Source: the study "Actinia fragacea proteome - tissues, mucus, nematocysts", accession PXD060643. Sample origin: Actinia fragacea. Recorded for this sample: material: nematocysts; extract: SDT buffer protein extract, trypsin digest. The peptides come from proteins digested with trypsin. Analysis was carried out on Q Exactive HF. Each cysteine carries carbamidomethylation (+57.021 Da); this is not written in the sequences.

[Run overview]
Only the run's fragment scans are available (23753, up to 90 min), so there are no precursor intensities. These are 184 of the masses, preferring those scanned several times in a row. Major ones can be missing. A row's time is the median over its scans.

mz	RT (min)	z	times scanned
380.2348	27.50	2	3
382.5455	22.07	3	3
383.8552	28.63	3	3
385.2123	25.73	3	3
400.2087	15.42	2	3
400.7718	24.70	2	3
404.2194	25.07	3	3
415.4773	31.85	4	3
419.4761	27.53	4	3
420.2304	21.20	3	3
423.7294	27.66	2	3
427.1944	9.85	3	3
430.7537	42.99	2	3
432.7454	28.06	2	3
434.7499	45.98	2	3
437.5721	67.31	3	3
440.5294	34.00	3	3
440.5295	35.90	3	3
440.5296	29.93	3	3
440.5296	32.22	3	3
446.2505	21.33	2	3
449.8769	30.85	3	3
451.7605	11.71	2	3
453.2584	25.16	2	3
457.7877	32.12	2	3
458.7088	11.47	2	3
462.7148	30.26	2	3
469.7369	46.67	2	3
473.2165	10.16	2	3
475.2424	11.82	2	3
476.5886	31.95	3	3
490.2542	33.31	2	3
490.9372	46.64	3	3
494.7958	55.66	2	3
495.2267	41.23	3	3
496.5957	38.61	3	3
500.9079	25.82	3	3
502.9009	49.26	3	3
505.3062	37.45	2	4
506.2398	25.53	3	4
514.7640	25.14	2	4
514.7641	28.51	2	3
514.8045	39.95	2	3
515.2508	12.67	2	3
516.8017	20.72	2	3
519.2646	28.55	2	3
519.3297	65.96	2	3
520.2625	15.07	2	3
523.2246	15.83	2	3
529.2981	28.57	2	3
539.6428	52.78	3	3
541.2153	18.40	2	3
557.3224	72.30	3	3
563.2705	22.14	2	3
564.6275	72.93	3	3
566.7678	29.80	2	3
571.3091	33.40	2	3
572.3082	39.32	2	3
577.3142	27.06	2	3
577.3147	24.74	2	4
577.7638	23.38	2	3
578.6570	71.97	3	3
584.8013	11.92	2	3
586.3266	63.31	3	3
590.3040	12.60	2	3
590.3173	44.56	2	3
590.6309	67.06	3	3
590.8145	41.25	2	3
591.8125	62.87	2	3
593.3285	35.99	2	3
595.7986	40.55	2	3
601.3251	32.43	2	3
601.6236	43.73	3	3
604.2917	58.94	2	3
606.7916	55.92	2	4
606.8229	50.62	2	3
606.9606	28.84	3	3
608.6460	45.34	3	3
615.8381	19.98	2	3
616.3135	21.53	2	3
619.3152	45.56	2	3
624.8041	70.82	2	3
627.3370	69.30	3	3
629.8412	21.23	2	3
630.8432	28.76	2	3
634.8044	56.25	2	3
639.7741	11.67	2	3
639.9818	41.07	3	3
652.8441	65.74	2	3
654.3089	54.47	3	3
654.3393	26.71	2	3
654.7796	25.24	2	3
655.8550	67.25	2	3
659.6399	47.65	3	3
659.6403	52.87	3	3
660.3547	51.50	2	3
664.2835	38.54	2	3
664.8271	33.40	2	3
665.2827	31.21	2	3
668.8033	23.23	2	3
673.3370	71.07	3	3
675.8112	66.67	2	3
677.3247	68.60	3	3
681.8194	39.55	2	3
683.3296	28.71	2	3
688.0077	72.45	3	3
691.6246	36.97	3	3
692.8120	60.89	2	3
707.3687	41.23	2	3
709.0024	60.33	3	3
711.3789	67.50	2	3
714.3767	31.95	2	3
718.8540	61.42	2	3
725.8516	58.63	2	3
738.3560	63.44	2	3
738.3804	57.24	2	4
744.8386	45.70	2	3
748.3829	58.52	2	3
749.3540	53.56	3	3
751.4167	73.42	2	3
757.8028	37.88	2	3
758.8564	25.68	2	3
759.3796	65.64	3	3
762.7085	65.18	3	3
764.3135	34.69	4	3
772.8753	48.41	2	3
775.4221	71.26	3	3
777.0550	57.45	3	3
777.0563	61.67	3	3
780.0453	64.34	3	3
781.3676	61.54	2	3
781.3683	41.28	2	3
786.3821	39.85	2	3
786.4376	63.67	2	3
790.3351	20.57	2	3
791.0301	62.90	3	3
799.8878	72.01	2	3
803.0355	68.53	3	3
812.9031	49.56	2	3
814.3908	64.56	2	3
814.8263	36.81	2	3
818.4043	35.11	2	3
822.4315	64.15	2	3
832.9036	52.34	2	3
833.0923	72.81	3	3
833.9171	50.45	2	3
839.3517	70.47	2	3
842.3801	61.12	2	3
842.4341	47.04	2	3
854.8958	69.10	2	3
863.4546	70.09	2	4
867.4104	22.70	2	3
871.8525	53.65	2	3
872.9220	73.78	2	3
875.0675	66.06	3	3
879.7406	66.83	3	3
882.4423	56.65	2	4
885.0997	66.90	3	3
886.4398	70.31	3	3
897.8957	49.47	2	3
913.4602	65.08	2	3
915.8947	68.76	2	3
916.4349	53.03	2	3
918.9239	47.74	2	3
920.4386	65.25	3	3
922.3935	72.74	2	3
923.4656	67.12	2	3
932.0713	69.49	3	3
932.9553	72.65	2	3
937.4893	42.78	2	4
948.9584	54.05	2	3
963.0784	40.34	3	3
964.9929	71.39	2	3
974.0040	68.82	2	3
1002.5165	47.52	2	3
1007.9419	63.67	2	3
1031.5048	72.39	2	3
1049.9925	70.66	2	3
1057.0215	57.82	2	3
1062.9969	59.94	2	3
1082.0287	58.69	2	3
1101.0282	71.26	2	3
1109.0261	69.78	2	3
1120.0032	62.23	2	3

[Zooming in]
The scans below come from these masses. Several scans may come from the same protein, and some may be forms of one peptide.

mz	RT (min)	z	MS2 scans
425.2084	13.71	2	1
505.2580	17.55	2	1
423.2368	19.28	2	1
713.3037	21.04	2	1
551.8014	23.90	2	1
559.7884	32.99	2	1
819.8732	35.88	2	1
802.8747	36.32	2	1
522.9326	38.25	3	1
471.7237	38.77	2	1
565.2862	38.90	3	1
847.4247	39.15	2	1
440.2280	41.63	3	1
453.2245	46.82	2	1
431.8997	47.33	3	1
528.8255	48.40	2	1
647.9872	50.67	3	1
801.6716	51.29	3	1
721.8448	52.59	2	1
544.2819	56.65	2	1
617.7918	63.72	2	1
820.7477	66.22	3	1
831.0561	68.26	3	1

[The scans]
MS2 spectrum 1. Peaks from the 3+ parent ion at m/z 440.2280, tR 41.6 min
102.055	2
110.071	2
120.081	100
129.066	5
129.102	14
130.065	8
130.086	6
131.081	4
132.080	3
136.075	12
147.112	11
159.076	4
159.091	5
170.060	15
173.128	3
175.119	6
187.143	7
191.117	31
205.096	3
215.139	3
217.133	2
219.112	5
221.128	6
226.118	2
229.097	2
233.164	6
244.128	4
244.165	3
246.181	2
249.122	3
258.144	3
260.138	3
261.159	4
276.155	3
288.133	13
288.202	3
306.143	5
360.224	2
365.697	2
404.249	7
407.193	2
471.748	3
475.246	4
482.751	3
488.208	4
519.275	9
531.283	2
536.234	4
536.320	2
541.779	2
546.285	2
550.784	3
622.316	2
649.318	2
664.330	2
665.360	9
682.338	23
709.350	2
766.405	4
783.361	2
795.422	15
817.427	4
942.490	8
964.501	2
Candidate sequences:
1. AFGTFLYDKEK, 99%
Protein: Sodium/potassium-transporting ATPase subunit beta-1-like (LOC116291650, A0A6P8HFV6, Actinia tenebrosa)
Matched peaks: 102.055 (imm(E)), 120.081 (imm(F)), 129.102 (y1-H2O+), 130.086 (y1-NH3+), 131.081 (GT-CO internal), 136.075 (imm(Y)), 147.112 (y1+), 159.076 (GT internal), 191.117 (a2+), 205.096 (FG internal), 219.112 (b2+), 221.128 (TF-CO internal), 233.164 (FL-CO internal), 244.128 (DK internal), 249.122 (TF internal), 258.144 (y2-H2O+), 260.138 (y4++), 261.159 (FL internal), 276.155 (y2+), 288.133 (FGT-H2O internal), 306.143 (FGT internal), 404.249 (y3+), 407.193 (YDK internal), 471.748 (y7++), 519.275 (y4+), 536.234 (YDKE internal), 541.779 (y9-H2O++), 550.784 (y9++), 664.330 (y5-H2O+), 682.338 (y5+), 795.422 (y6+), 942.490 (y7+)

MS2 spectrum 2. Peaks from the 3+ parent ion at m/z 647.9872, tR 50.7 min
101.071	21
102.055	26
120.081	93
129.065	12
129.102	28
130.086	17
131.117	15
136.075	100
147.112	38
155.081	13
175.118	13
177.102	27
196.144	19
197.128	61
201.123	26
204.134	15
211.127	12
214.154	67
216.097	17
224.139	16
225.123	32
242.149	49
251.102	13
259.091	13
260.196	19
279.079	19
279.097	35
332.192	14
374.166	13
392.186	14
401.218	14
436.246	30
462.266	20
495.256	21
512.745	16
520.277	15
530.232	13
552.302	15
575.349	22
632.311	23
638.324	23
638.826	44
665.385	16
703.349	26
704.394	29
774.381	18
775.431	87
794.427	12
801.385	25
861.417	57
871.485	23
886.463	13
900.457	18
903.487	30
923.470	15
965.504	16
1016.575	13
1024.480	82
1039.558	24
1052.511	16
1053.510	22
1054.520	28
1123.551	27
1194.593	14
Candidate sequences:
1. QLGFSGASAVYSAAHYGAGK, 99%
Protein: Deleted in malignant brain tumors 1 protein-like isoform X1 (LOC116287703, A0A6P8H1H4, Actinia tenebrosa)
Matched peaks: 101.071 (a1+), 120.081 (imm(F)), 129.065 (GA internal), 129.102 (y1-H2O+), 130.086 (y1-NH3+), 136.075 (imm(Y)), 147.112 (y1+), 204.134 (y2+), 214.154 (a2+), 216.097 (SGA internal), 224.139 (b2-H2O+), 225.123 (b2-NH3+), 242.149 (b2+), 251.102 (YS internal), 332.192 (y4+), 495.256 (y5+), 512.745 (y10++), 632.311 (y6+), 703.349 (y7+), 774.381 (y8+), 801.385 (b9-H2O+), 861.417 (y9+), 900.457 (b10-H2O+), 1024.480 (y10+), 1123.551 (y11+), 1194.593 (y12+)

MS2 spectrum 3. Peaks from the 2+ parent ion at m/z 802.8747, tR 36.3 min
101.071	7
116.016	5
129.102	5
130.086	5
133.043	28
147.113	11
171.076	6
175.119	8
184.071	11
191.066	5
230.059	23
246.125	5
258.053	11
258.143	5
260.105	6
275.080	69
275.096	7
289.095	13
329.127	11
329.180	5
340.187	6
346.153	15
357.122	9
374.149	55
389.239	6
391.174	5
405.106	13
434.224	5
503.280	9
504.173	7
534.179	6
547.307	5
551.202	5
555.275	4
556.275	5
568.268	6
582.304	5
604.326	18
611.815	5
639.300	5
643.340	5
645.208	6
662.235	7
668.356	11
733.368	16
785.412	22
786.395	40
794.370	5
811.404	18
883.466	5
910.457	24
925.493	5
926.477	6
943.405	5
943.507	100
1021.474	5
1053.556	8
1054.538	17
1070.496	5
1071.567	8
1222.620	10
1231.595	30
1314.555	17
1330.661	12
Candidate sequences:
1. CNVCQPIETNLEK, 99%
Protein: Uncharacterized protein LOC116301202 (LOC116301202, A0A6P8IGY1, Actinia tenebrosa)
Matched peaks: 101.071 (imm(Q)), 129.102 (y1-H2O+), 130.086 (y1-NH3+), 133.043 (a1+), 147.113 (y1+), 258.053 (b2-NH3+), 258.143 (y2-H2O+), 260.105 (VC internal), 275.080 (b2+), 289.095 (CQ internal), 329.180 (TNL internal), 340.187 (PIE internal), 346.153 (a3+), 357.122 (b3-NH3+), 374.149 (b3+), 389.239 (y3+), 503.280 (y4+), 534.179 (b4+), 555.275 (PIETN internal), 604.326 (y5+), 645.208 (b5-NH3+), 662.235 (b5+), 668.356 (PIETNL internal), 733.368 (y6+), 925.493 (y8-H2O+), 926.477 (y8-NH3+), 943.507 (y8+), 1053.556 (y9-H2O+), 1054.538 (y9-NH3+), 1071.567 (y9+), 1231.595 (y10+), 1330.661 (y11+)

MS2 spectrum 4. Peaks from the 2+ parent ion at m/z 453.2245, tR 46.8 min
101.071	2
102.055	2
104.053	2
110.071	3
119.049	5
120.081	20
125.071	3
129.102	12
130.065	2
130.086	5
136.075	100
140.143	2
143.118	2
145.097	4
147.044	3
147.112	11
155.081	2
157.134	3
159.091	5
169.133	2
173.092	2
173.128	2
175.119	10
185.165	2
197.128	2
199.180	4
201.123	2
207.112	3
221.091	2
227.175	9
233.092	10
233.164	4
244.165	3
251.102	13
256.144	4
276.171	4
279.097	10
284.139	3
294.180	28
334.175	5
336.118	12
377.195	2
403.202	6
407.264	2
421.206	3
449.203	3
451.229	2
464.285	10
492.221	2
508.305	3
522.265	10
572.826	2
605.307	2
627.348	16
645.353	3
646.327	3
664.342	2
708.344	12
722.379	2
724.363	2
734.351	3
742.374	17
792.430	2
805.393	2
Candidate sequences:
1. YDYGIFK, 99%
Protein: Alpha-1,4 glucan phosphorylase (LOC116296092, A0A6P8HU41, Actinia tenebrosa)
Matched peaks: 120.081 (imm(F)), 129.102 (y1-H2O+), 130.086 (y1-NH3+), 136.075 (imm(Y)), 147.112 (y1+), 221.091 (YG internal), 251.102 (a2+), 276.171 (y2-H2O+), 279.097 (b2+), 294.180 (y2+), 334.175 (YGI internal), 336.118 (DYG internal), 407.264 (y3+), 449.203 (DYGI internal), 464.285 (y4+), 627.348 (y5+), 724.363 (y6-H2O+), 742.374 (y6+)

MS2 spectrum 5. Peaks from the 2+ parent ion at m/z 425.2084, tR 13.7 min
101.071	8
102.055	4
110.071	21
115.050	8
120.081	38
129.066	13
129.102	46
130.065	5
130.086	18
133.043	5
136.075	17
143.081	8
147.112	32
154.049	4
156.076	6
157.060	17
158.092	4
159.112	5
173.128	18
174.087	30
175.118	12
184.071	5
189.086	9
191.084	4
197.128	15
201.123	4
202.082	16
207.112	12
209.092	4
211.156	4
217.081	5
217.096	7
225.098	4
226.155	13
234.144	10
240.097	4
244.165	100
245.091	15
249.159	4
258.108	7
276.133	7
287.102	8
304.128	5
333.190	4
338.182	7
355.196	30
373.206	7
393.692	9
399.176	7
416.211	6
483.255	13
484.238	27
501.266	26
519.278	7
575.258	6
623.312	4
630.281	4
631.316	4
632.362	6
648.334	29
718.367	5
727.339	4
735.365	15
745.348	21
Candidate sequences:
1. NSFQEPK, 99%
Protein: Aminopeptidase (LOC116303099, A0A6P8IPN2, Actinia tenebrosa)
Matched peaks: 101.071 (imm(Q)), 102.055 (imm(E)), 120.081 (imm(F)), 129.102 (y1-H2O+), 130.086 (y1-NH3+), 147.112 (y1+), 174.087 (a2+), 184.071 (b2-H2O+), 202.082 (b2+), 226.155 (y2-H2O+), 240.097 (QE-H2O internal), 244.165 (y2+), 258.108 (QE internal), 276.133 (FQ internal), 355.196 (y3-H2O+), 373.206 (y3+), 483.255 (y4-H2O+), 484.238 (y4-NH3+), 501.266 (y4+), 648.334 (y5+), 735.365 (y6+)

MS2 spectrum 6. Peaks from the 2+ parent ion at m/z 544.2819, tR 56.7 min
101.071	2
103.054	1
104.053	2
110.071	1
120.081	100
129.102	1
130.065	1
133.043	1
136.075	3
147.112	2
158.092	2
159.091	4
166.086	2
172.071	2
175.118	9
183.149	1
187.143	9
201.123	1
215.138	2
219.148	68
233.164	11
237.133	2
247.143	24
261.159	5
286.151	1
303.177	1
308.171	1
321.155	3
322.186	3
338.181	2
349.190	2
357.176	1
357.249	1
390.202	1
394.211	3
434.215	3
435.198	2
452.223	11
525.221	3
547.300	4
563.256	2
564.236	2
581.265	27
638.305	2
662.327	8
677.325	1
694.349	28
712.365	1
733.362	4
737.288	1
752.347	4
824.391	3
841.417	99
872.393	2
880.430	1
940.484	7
Candidate sequences:
1. FVFLENYR, 99%
Protein: Alpha-1,4 glucan phosphorylase (LOC116296092, A0A6P8HU41, Actinia tenebrosa)
Matched peaks: 120.081 (imm(F)), 136.075 (imm(Y)), 158.092 (y1-NH3+), 175.118 (y1+), 219.148 (a2+), 233.164 (FL-CO internal), 247.143 (b2+), 261.159 (FL internal), 321.155 (y2-NH3+), 338.181 (y2+), 357.176 (LEN internal), 390.202 (FLE internal), 394.211 (b3+), 435.198 (y3-NH3+), 452.223 (y3+), 563.256 (y4-H2O+), 564.236 (y4-NH3+), 581.265 (y4+), 677.325 (y5-NH3+), 694.349 (y5+), 824.391 (y6-NH3+), 841.417 (y6+), 940.484 (y7+)
Likely also present: VHACGLNFADLMQR [z=3] - 237.133 (b2+), 303.177 (y2+), 308.171 (b3+), 434.215 (y3+), 525.221 (b5+), 547.300 (y4+), 638.305 (b6+), 662.327 (y5+), 733.362 (y6+), 752.347 (b7+), 880.430 (y7+)

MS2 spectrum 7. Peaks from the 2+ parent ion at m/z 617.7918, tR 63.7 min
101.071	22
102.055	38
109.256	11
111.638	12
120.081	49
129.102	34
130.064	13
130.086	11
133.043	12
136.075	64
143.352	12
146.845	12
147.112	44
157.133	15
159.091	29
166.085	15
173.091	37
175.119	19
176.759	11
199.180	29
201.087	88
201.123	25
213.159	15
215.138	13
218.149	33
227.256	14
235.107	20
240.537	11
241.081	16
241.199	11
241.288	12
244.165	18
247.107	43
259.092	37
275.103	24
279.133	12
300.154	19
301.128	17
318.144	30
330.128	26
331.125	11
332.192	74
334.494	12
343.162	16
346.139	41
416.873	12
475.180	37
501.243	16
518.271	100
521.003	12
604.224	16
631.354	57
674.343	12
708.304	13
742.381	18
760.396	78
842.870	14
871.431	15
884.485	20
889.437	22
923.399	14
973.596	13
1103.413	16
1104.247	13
Candidate sequences:
1. (-17.03)-QYAEEIWNAK, 99%
Protein: Alpha-1,4 glucan phosphorylase (LOC116296092, A0A6P8HU41, Actinia tenebrosa)
Matched peaks: 101.071 (imm(Q)), 102.055 (imm(E)), 129.102 (y1-H2O+), 130.086 (y1-NH3+), 136.075 (imm(Y)), 147.112 (y1+), 159.091 (imm(W)), 173.091 (AE-CO internal), 201.087 (AE internal), 201.123 (y2-NH3+), 218.149 (y2+), 235.107 (YA internal), 241.081 (EE-H2O internal), 247.107 (a2+), 259.092 (EE internal), 275.103 (b2+), 301.128 (WN internal), 318.144 (a3+), 330.128 (AEE internal), 332.192 (y3+), 346.139 (b3+), 475.180 (b4+), 501.243 (y4-NH3+), 518.271 (y4+), 604.224 (b5+), 631.354 (y5+), 742.381 (y6-H2O+), 760.396 (y6+), 871.431 (y7-H2O+), 889.437 (y7+)

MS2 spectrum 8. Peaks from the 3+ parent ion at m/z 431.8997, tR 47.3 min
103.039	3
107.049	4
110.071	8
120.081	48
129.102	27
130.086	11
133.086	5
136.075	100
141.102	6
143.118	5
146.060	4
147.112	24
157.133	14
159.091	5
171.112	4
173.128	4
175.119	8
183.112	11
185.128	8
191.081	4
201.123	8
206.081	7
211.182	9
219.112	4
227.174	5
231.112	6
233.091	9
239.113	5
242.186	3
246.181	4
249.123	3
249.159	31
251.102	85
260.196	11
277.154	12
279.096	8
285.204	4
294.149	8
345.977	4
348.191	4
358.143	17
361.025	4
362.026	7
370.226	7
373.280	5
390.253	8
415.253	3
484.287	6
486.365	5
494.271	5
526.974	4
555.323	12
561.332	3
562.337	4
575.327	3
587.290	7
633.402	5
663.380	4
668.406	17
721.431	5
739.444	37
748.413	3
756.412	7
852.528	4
Candidate sequences:
1. DYYLALAHTVK, 99%
Protein: Alpha-1,4 glucan phosphorylase (LOC116296092, A0A6P8HU41, Actinia tenebrosa)
Matched peaks: 110.071 (imm(H)), 129.102 (y1-H2O+), 130.086 (y1-NH3+), 136.075 (imm(Y)), 147.112 (y1+), 157.133 (LA-CO internal), 173.128 (TV-CO internal), 183.112 (TV-H2O internal), 185.128 (LA internal), 201.123 (TV internal), 239.113 (HT internal), 246.181 (y2+), 249.159 (YL-CO internal), 251.102 (a2+), 277.154 (YL internal), 279.096 (b2+), 348.191 (YLA internal), 370.226 (y7++), 484.287 (y4+), 555.323 (y5+), 668.406 (y6+), 721.431 (y7-H2O+), 739.444 (y7+), 852.528 (y8+)

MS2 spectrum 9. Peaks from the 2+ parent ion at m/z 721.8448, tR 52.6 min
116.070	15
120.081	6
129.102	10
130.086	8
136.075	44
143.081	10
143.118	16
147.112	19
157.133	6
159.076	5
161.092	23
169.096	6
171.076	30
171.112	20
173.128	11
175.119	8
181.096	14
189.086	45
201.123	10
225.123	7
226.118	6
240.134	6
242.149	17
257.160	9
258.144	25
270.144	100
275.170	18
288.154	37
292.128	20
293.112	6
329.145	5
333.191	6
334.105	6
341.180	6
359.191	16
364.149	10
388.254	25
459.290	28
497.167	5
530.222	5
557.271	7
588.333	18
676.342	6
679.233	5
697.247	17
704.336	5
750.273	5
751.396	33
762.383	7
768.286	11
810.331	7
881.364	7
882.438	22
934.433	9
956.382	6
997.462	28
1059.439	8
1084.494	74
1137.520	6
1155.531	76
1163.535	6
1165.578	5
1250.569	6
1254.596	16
Candidate sequences:
1. STVASDMYEALQK, 99%
Protein: Aminopeptidase (LOC116303099, A0A6P8IPN2, Actinia tenebrosa)
Matched peaks: 129.102 (y1-H2O+), 130.086 (y1-NH3+), 136.075 (imm(Y)), 143.118 (VA-CO internal), 147.112 (y1+), 159.076 (AS internal), 161.092 (a2+), 171.076 (b2-H2O+), 171.112 (VA internal), 173.128 (TV-CO internal), 189.086 (b2+), 201.123 (TV internal), 242.149 (LQ internal), 257.160 (y2-H2O+), 258.144 (y2-NH3+), 270.144 (b3-H2O+), 275.170 (y2+), 288.154 (b3+), 293.112 (YE internal), 334.105 (SDM internal), 341.180 (b4-H2O+), 359.191 (b4+), 364.149 (YEA internal), 388.254 (y3+), 459.290 (y4+), 497.167 (SDMY internal), 588.333 (y5+), 751.396 (y6+), 882.438 (y7+), 997.462 (y8+), 1084.494 (y9+), 1137.520 (y10-H2O+), 1155.531 (y10+), 1254.596 (y11+)

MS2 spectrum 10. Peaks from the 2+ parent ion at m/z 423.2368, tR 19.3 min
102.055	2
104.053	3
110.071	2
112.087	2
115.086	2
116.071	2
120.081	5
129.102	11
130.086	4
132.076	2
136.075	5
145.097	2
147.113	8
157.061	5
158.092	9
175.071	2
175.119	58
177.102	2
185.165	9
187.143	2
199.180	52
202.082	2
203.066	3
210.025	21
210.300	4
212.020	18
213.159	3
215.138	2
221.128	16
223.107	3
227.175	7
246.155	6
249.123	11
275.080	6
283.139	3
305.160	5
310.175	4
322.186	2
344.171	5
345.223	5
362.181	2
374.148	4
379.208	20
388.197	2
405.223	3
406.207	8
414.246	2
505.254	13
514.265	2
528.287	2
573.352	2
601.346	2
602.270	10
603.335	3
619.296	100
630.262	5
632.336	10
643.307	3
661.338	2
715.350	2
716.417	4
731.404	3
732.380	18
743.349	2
Candidate sequences:
1. LINCVAR, 99%
Protein: Alpha-1,4 glucan phosphorylase (LOC116296092, A0A6P8HU41, Actinia tenebrosa)
Matched peaks: 112.087 (imm(R-NH3)), 158.092 (y1-NH3+), 175.119 (y1+), 199.180 (a2+), 227.175 (b2+), 246.155 (y2+), 275.080 (NC internal), 345.223 (y3+), 374.148 (NCV internal), 505.254 (y4+), 602.270 (y5-NH3+), 619.296 (y5+), 715.350 (y6-NH3+), 732.380 (y6+)

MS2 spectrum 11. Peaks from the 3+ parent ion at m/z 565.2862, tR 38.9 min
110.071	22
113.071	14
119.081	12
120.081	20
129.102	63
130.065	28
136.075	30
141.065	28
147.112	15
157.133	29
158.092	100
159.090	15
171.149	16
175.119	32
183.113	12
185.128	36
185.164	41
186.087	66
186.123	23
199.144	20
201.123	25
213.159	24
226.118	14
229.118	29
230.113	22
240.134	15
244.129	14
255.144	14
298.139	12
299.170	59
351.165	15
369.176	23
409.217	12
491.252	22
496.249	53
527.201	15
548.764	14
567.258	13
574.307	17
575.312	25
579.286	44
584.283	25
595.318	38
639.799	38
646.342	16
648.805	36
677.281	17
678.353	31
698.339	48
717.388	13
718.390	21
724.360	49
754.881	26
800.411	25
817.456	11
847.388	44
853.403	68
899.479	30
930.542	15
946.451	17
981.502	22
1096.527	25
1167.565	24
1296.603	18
Candidate sequences:
1. NALVEADKEEVSSFR, 99%
Protein: Uncharacterized protein LOC116301202 (LOC116301202, A0A6P8IGY1, Actinia tenebrosa)
Matched peaks: 120.081 (imm(F)), 157.133 (AL-CO internal), 158.092 (a2+), 175.119 (y1+), 185.128 (AL internal), 185.164 (LV-CO internal), 186.087 (b2+), 201.123 (VE-CO internal), 213.159 (LV internal), 229.118 (VE internal), 244.129 (DK internal), 299.170 (b3+), 409.217 (y3+), 491.252 (y8++), 496.249 (y4+), 548.764 (y9++), 584.283 (y10++), 595.318 (y5+), 639.799 (y11-H2O++), 648.805 (y11++), 698.339 (y12++), 724.360 (y6+), 754.881 (y13++), 853.403 (y7+), 981.502 (y8+), 1096.527 (y9+), 1167.565 (y10+), 1296.603 (y11+)

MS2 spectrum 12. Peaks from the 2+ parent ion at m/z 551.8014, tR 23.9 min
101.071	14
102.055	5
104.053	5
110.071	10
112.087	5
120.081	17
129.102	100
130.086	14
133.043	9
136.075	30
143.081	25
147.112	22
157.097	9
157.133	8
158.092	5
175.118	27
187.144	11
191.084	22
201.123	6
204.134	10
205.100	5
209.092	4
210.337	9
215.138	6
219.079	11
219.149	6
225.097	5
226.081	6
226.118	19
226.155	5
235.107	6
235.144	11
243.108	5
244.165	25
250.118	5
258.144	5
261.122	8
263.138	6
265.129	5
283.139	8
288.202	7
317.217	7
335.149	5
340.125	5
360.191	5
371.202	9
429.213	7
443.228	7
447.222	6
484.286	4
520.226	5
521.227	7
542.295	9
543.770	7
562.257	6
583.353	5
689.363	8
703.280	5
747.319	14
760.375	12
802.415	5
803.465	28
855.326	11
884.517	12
Candidate sequences:
1. SMSTLVIHSK, 99%
Protein: Aminopeptidase (LOC116303099, A0A6P8IPN2, Actinia tenebrosa)
Matched peaks: 104.053 (imm(M)), 110.071 (imm(H)), 129.102 (y1-H2O+), 130.086 (y1-NH3+), 147.112 (y1+), 191.084 (a2+), 219.079 (b2+), 371.202 (y3+), 484.286 (y4+), 583.353 (y5+), 884.517 (y8+)

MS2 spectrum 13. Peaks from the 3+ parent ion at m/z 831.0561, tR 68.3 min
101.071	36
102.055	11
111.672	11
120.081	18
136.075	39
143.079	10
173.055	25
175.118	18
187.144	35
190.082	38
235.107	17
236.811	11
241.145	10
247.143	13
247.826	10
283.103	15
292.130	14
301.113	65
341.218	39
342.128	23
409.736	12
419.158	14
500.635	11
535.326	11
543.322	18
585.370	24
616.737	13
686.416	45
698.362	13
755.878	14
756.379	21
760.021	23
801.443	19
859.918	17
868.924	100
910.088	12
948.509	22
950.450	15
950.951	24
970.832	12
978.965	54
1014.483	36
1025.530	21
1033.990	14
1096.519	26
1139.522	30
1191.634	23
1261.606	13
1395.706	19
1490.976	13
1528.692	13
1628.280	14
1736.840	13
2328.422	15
Candidate sequences:
1. DGQYAGYPEDGFDKFN(+0.98)TPSILR, 99%
Protein: Uncharacterized protein LOC116301202 (LOC116301202, A0A6P8IGY1, Actinia tenebrosa)
Matched peaks: 101.071 (imm(Q)), 102.055 (imm(E)), 120.081 (imm(F)), 136.075 (imm(Y)), 173.055 (b2+), 175.118 (y1+), 235.107 (YA internal), 283.103 (b3-H2O+), 292.130 (QY internal), 301.113 (b3+), 342.128 (PED internal), 585.370 (y5+), 686.416 (y6+), 698.362 (y12++), 755.878 (y13++), 756.379 (y13++ isotope), 801.443 (y7+), 859.918 (y15-H2O++), 868.924 (y15++), 948.509 (y8+), 950.450 (y16++), 950.951 (y16++ isotope), 978.965 (y17++), 1014.483 (y18++), 1191.634 (y10+), 1736.840 (y15+)

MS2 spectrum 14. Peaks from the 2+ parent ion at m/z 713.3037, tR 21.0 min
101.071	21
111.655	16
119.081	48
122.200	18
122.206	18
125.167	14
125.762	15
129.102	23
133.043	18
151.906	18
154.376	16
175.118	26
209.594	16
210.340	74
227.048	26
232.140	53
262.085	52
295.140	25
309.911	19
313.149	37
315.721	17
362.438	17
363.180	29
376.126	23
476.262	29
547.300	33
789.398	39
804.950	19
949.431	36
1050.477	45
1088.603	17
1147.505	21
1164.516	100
Candidate sequences:
1. TCNTCNQALMGR, 99%
Protein: Uncharacterized protein LOC116296135 isoform X1 (LOC116296135, A0A6P8HX29, Actinia tenebrosa)
Matched peaks: 101.071 (imm(Q)), 133.043 (imm(C(cam))), 175.118 (y1+), 232.140 (y2+), 262.085 (b2+), 363.180 (y3+), 376.126 (b3+), 476.262 (y4+), 547.300 (y5+), 789.398 (y7+), 949.431 (y8+), 1050.477 (y9+), 1164.516 (y10+)

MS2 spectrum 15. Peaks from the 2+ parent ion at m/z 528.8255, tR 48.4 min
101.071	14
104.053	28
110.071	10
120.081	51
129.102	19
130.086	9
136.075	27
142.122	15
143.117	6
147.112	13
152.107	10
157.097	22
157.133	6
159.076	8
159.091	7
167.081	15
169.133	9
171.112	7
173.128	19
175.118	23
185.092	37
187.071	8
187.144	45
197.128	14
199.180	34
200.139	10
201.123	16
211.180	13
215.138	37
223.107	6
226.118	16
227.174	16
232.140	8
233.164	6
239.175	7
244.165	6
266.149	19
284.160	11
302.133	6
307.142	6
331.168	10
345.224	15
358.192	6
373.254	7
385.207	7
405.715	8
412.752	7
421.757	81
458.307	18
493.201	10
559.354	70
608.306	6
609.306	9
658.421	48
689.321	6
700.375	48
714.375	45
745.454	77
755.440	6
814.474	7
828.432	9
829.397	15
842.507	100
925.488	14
Candidate sequences:
1. LTPSVTILGR, 99%
Protein: Mannose-1-phosphate guanyltransferase alpha-B-like (LOC116288117, A0A6P8H5H4, Actinia tenebrosa)
Matched peaks: 143.117 (LG-CO internal), 157.097 (PS-CO internal), 167.081 (PS-H2O internal), 171.112 (LG internal), 173.128 (VT-CO internal), 175.118 (y1+), 185.092 (PS internal), 187.144 (a2+), 197.128 (b2-H2O+), 199.180 (IL-CO internal), 201.123 (VT internal), 215.138 (b2+), 227.174 (IL internal), 232.140 (y2+), 266.149 (PSV-H2O internal), 284.160 (PSV internal), 345.224 (y3+), 385.207 (TPSV internal), 412.752 (y8-H2O++), 421.757 (y8++), 458.307 (y4+), 559.354 (y5+), 658.421 (y6+), 745.454 (y7+), 842.507 (y8+)

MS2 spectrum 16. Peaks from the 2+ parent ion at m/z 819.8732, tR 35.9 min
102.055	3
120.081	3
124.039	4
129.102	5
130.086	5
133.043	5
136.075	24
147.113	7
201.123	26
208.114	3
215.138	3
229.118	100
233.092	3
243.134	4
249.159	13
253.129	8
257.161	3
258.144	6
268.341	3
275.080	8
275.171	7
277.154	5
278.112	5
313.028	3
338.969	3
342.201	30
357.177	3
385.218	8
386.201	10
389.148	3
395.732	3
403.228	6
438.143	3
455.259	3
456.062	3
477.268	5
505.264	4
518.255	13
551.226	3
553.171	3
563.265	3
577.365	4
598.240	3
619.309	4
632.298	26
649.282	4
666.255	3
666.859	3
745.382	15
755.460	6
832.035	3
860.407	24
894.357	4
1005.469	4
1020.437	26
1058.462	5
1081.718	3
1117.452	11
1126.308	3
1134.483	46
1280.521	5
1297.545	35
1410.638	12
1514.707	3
Candidate sequences:
1. VELYNCDINDQQK, 99%
Protein: Uncharacterized protein LOC116301202 (LOC116301202, A0A6P8IGY1, Actinia tenebrosa)
Matched peaks: 102.055 (imm(E)), 129.102 (y1-H2O+), 130.086 (y1-NH3+), 133.043 (imm(C(cam))), 136.075 (imm(Y)), 147.113 (y1+), 201.123 (a2+), 215.138 (EL-CO internal), 229.118 (b2+), 243.134 (EL internal), 249.159 (LY-CO internal), 257.161 (y2-H2O+), 258.144 (y2-NH3+), 275.080 (NC internal), 275.171 (y2+), 277.154 (LY internal), 278.112 (YN internal), 342.201 (b3+), 385.218 (y3-H2O+), 386.201 (y3-NH3+), 389.148 (CDI internal), 403.228 (y3+), 438.143 (YNC internal), 477.268 (a4+), 505.264 (b4+), 518.255 (y4+), 551.226 (LYNC internal), 553.171 (YNCD internal), 619.309 (b5+), 632.298 (y5+), 649.282 (y10++), 745.382 (y6+), 860.407 (y7+), 894.357 (b7+), 1020.437 (y8+), 1117.452 (y9-NH3+), 1134.483 (y9+), 1280.521 (y10-NH3+), 1297.545 (y10+), 1410.638 (y11+)

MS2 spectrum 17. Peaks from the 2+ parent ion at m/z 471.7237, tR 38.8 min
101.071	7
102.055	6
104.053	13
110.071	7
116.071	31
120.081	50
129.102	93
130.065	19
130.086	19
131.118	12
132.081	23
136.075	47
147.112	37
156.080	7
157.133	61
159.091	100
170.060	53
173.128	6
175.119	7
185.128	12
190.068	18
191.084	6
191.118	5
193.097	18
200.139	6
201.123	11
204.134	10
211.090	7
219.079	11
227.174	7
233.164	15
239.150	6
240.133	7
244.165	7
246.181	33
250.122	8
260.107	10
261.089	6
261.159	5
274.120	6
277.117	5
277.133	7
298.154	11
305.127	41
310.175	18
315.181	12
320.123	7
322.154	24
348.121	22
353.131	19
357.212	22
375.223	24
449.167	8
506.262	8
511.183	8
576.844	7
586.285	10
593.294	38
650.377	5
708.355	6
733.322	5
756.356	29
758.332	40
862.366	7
Candidate sequences:
1. WYSMEVK, 99%
Protein: Uncharacterized protein LOC116301202 (LOC116301202, A0A6P8IGY1, Actinia tenebrosa)
Matched peaks: 102.055 (imm(E)), 104.053 (imm(M)), 129.102 (y1-H2O+), 130.086 (y1-NH3+), 136.075 (imm(Y)), 147.112 (y1+), 159.091 (imm(W)), 246.181 (y2+), 322.154 (a2+), 348.121 (SME internal), 357.212 (y3-H2O+), 375.223 (y3+), 506.262 (y4+), 511.183 (YSME internal), 593.294 (y5+), 756.356 (y6+)

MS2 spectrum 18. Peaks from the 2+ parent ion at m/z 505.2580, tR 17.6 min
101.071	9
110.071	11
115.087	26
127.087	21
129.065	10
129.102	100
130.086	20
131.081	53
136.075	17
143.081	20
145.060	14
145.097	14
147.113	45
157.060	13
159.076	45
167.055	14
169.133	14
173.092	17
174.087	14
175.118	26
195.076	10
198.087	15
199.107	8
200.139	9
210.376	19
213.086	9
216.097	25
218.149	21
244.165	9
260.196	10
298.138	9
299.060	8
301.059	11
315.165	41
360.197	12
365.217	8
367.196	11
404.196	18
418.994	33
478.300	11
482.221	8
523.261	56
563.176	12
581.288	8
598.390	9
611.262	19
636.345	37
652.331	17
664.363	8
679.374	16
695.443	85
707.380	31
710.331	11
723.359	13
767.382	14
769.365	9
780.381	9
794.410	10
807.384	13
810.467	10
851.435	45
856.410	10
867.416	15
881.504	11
Candidate sequences:
1. SAGSAIYANR, 99%
Protein: Mannose-1-phosphate guanyltransferase alpha-B-like (LOC116288117, A0A6P8H5H4, Actinia tenebrosa)
Matched peaks: 131.081 (a2+), 136.075 (imm(Y)), 159.076 (b2+), 175.118 (y1+), 198.087 (b3-H2O+), 216.097 (b3+), 360.197 (y3+), 523.261 (y4+), 636.345 (y5+), 707.380 (y6+), 794.410 (y7+), 851.435 (y8+)
Likely also present: KADPPVALAK [z=2] - 147.113 (y1+), 200.139 (b2+), 218.149 (y2+), 315.165 (b3+), 598.390 (y6+), 679.374 (b7+), 695.443 (y7+), 810.467 (y8+), 881.504 (y9+)

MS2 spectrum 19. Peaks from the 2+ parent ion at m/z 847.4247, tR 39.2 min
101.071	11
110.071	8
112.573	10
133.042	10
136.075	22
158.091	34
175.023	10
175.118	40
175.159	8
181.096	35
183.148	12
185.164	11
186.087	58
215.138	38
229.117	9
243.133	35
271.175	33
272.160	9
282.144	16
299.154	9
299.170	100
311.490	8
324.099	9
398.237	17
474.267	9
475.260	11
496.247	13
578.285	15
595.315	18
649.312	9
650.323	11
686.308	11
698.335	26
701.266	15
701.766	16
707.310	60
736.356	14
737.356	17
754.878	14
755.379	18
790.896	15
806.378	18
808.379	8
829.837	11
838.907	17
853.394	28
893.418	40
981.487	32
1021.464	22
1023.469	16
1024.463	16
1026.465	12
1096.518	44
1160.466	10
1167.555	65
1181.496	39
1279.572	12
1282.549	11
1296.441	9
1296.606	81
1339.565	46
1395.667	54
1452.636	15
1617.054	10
The same neutral mass as scan 11, in a different charge state and at about the same time. The peaks in common include scan 11's y5+, y7+, y8+, y9+, y10+, y11+, y12++ and y13++.
Candidate sequences:
1. NALVEADKEEVSSFR, 99%
Protein: Uncharacterized protein LOC116301202 (LOC116301202, A0A6P8IGY1, Actinia tenebrosa)
Matched peaks: 158.091 (a2+), 175.118 (y1+), 186.087 (b2+), 229.117 (VE internal), 271.175 (a3+), 282.144 (b3-NH3+), 299.170 (b3+), 398.237 (b4+), 496.247 (y4+), 578.285 (y5-NH3+), 595.315 (y5+), 698.335 (y12++), 754.878 (y13++), 755.379 (y13++ isotope), 838.907 (p-NH3++), 853.394 (y7+), 981.487 (y8+), 1096.518 (y9+), 1167.555 (y10+), 1279.572 (y11-NH3+), 1296.606 (y11+), 1395.667 (y12+)

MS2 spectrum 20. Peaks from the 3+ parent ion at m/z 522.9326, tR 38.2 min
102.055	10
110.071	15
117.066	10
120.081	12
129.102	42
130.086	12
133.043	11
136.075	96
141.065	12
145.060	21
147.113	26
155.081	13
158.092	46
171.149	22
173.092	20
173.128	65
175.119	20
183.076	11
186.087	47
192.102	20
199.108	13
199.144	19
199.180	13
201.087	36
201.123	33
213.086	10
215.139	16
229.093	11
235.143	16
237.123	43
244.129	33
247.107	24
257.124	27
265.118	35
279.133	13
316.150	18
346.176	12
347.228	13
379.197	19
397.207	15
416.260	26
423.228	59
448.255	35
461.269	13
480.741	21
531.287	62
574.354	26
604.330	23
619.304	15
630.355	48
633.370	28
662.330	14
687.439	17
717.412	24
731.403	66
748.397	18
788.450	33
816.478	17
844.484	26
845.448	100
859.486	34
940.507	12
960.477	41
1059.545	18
Candidate sequences:
1. SGVYTVDPDGKGPFK, 99%
Protein: Fibrinogen C domain-containing protein 1-like (LOC116293630, A0A6P8HKP0, Actinia tenebrosa)
Matched peaks: 117.066 (a2+), 120.081 (imm(F)), 129.102 (y1-H2O+), 130.086 (y1-NH3+), 136.075 (imm(Y)), 145.060 (b2+), 147.113 (y1+), 244.129 (b3+), 316.150 (TVD internal), 423.228 (y8++), 448.255 (y4+), 480.741 (y9++), 633.370 (y6+), 662.330 (y12++), 748.397 (y7+), 845.448 (y8+), 960.477 (y9+), 1059.545 (y10+)

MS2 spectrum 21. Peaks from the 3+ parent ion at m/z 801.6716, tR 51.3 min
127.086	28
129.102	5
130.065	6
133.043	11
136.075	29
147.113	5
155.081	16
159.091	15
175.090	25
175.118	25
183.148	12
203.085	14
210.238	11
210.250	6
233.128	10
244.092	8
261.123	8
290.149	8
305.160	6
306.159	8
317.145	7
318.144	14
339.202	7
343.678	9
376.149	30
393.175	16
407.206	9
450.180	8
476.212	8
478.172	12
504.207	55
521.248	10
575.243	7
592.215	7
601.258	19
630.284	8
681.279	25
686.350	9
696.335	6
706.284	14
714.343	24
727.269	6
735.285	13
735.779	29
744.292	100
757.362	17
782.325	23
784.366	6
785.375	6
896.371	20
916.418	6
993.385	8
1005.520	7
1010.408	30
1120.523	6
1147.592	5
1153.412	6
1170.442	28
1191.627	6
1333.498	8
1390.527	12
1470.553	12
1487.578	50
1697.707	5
Candidate sequences:
1. AMPYDQPIPGYCNNTCNTMR, 99%
Protein: Alpha-1,4 glucan phosphorylase (LOC116296092, A0A6P8HU41, Actinia tenebrosa)
Matched peaks: 127.086 (PG-CO internal), 133.043 (imm(C(cam))), 136.075 (imm(Y)), 155.081 (PG internal), 175.090 (a2+), 175.118 (y1+), 203.085 (b2+), 233.128 (PY-CO internal), 244.092 (DQ internal), 261.123 (PY internal), 306.159 (y2+), 318.144 (PGY internal), 339.202 (QPI internal), 376.149 (PYD internal), 407.206 (y3+), 478.172 (PGYC internal), 504.207 (PYDQ internal), 521.248 (y4+), 592.215 (PGYCN internal), 601.258 (PYDQP internal), 681.279 (y5+), 706.284 (b6+), 714.343 (PYDQPI internal), 735.285 (y12-H2O++), 735.779 (y12-NH3++), 744.292 (y12++), 782.325 (y6+), 896.371 (y7+), 916.418 (b8+), 993.385 (y8-NH3+), 1010.408 (y8+), 1153.412 (y9-NH3+), 1170.442 (y9+), 1333.498 (y10+), 1390.527 (y11+), 1470.553 (y12-NH3+), 1487.578 (y12+), 1697.707 (y14+)

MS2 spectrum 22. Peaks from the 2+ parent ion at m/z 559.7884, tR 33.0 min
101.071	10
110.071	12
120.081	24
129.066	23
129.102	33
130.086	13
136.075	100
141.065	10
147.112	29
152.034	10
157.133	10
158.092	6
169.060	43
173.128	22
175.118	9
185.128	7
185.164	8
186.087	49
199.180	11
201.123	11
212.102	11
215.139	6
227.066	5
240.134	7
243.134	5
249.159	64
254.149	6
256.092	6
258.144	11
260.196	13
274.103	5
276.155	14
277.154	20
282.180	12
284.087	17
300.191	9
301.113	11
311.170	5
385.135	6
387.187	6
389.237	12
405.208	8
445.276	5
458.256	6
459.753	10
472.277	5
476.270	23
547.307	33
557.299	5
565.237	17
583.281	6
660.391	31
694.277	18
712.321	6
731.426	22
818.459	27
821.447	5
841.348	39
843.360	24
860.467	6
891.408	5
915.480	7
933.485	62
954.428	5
Candidate sequences:
1. GQDSALASLEK, 99%
Protein: Uncharacterized protein LOC116301202 (LOC116301202, A0A6P8IGY1, Actinia tenebrosa)
Matched peaks: 101.071 (imm(Q)), 129.102 (y1-H2O+), 130.086 (y1-NH3+), 147.112 (y1+), 158.092 (a2+), 169.060 (b2-NH3+), 186.087 (b2+), 256.092 (DSA-H2O internal), 258.144 (y2-H2O+), 274.103 (DSA internal), 276.155 (y2+), 284.087 (b3-NH3+), 301.113 (b3+), 387.187 (DSAL internal), 389.237 (y3+), 458.256 (y4-H2O+), 476.270 (y4+), 547.307 (y5+), 660.391 (y6+), 712.321 (b8-H2O+), 731.426 (y7+), 818.459 (y8+), 915.480 (y9-H2O+), 933.485 (y9+)

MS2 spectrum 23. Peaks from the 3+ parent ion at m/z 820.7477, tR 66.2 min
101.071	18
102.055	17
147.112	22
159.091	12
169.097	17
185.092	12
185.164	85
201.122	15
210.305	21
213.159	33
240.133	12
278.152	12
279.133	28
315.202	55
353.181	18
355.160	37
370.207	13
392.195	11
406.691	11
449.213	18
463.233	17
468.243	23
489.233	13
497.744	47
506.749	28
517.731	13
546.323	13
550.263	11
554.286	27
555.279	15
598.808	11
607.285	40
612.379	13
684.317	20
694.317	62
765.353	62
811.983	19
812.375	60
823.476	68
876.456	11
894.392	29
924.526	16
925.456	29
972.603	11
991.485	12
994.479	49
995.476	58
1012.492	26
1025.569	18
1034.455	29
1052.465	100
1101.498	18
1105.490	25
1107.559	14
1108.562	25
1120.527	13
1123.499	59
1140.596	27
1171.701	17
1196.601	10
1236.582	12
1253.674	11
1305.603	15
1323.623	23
Candidate sequences:
1. VIPAADLSEQISLAGTEASGTGNMK, 99%
Protein: Alpha-1,4 glucan phosphorylase (LOC116296092, A0A6P8HU41, Actinia tenebrosa)
Matched peaks: 101.071 (imm(Q)), 102.055 (imm(E)), 147.112 (y1+), 185.164 (a2+), 213.159 (b2+), 240.133 (PAA internal), 278.152 (y2+), 355.160 (PAAD internal), 392.195 (y3+), 449.213 (y4+), 468.243 (PAADL internal), 517.731 (y11-H2O++), 550.263 (y5+), 555.279 (PAADLS internal), 607.285 (y6+), 694.317 (y7+), 765.353 (y8+), 894.392 (y9+), 1034.455 (y11-H2O+), 1052.465 (y11+), 1105.490 (y12-H2O+), 1123.499 (y12+), 1236.582 (y13+), 1305.603 (y14-H2O+), 1323.623 (y14+)

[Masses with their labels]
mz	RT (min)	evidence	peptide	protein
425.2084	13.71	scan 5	NSFQEPK	Aminopeptidase (A0A6P8IPN2)
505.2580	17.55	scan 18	SAGSAIYANR	Mannose-1-phosphate guanyltransferase alpha-B-like (A0A6P8H5H4)
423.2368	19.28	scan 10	LINCVAR	Alpha-1,4 glucan phosphorylase (A0A6P8HU41)
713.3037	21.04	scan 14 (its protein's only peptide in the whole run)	TCNTCNQALMGR	Uncharacterized protein LOC116296135 isoform X1 (A0A6P8HX29) (rests on one peptide)
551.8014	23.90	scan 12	SMSTLVIHSK	Aminopeptidase (A0A6P8IPN2)
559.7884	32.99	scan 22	GQDSALASLEK	Uncharacterized protein LOC116301202 (A0A6P8IGY1)
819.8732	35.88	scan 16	VELYNCDINDQQK	Uncharacterized protein LOC116301202 (A0A6P8IGY1)
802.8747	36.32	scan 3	CNVCQPIETNLEK	Uncharacterized protein LOC116301202 (A0A6P8IGY1)
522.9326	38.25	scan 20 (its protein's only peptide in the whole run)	SGVYTVDPDGKGPFK	Fibrinogen C domain-containing protein 1-like (A0A6P8HKP0) (rests on one peptide)
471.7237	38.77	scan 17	WYSMEVK	Uncharacterized protein LOC116301202 (A0A6P8IGY1)
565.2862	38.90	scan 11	NALVEADKEEVSSFR	Uncharacterized protein LOC116301202 (A0A6P8IGY1)
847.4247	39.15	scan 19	NALVEADKEEVSSFR	Uncharacterized protein LOC116301202 (A0A6P8IGY1)
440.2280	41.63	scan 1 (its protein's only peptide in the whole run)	AFGTFLYDKEK	Sodium/potassium-transporting ATPase subunit beta-1-like (A0A6P8HFV6) (rests on one peptide)
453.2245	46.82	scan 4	YDYGIFK	Alpha-1,4 glucan phosphorylase (A0A6P8HU41)
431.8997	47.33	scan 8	DYYLALAHTVK	Alpha-1,4 glucan phosphorylase (A0A6P8HU41)
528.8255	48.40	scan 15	LTPSVTILGR	Mannose-1-phosphate guanyltransferase alpha-B-like (A0A6P8H5H4)
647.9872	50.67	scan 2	QLGFSGASAVYSAAHYGAGK	Deleted in malignant brain tumors 1 protein-like isoform X1 (A0A6P8H1H4)
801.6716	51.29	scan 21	AMPYDQPIPGYCNNTCNTMR	Alpha-1,4 glucan phosphorylase (A0A6P8HU41)
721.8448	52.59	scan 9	STVASDMYEALQK	Aminopeptidase (A0A6P8IPN2)
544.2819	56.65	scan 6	FVFLENYR	Alpha-1,4 glucan phosphorylase (A0A6P8HU41)
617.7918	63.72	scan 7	(-17.03)-QYAEEIWNAK	Alpha-1,4 glucan phosphorylase (A0A6P8HU41)
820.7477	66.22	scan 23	VIPAADLSEQISLAGTEASGTGNMK	Alpha-1,4 glucan phosphorylase (A0A6P8HU41)
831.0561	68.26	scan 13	DGQYAGYPEDGFDKFN(+0.98)TPSILR	Uncharacterized protein LOC116301202 (A0A6P8IGY1)

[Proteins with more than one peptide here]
- Scans 3, 11, 13, 16, 17, 19 and 22: 6 peptides of Uncharacterized protein LOC116301202 (LOC116301202, A0A6P8IGY1, Actinia tenebrosa). These scans cover residues 220-232, 298-312, 357-367, 381-409 and 414-426 of its 431 residues.
- Scans 4, 6, 7, 8, 10, 21 and 23: 7 peptides of Alpha-1,4 glucan phosphorylase (LOC116296092, A0A6P8HU41, Actinia tenebrosa). These scans cover residues 52-62, 163-169, 227-246, 626-632, 646-653, 660-684 and 823-832 of its 845 residues.
- Scans 5, 9 and 12: 3 peptides of Aminopeptidase (LOC116303099, A0A6P8IPN2, Actinia tenebrosa). These scans cover residues 139-148, 495-501 and 518-530 of its 778 residues.
- Scans 15 and 18: 2 peptides of Mannose-1-phosphate guanyltransferase alpha-B-like (LOC116288117, A0A6P8H5H4, Actinia tenebrosa). These scans cover residues 248-257 and 379-388 of its 419 residues.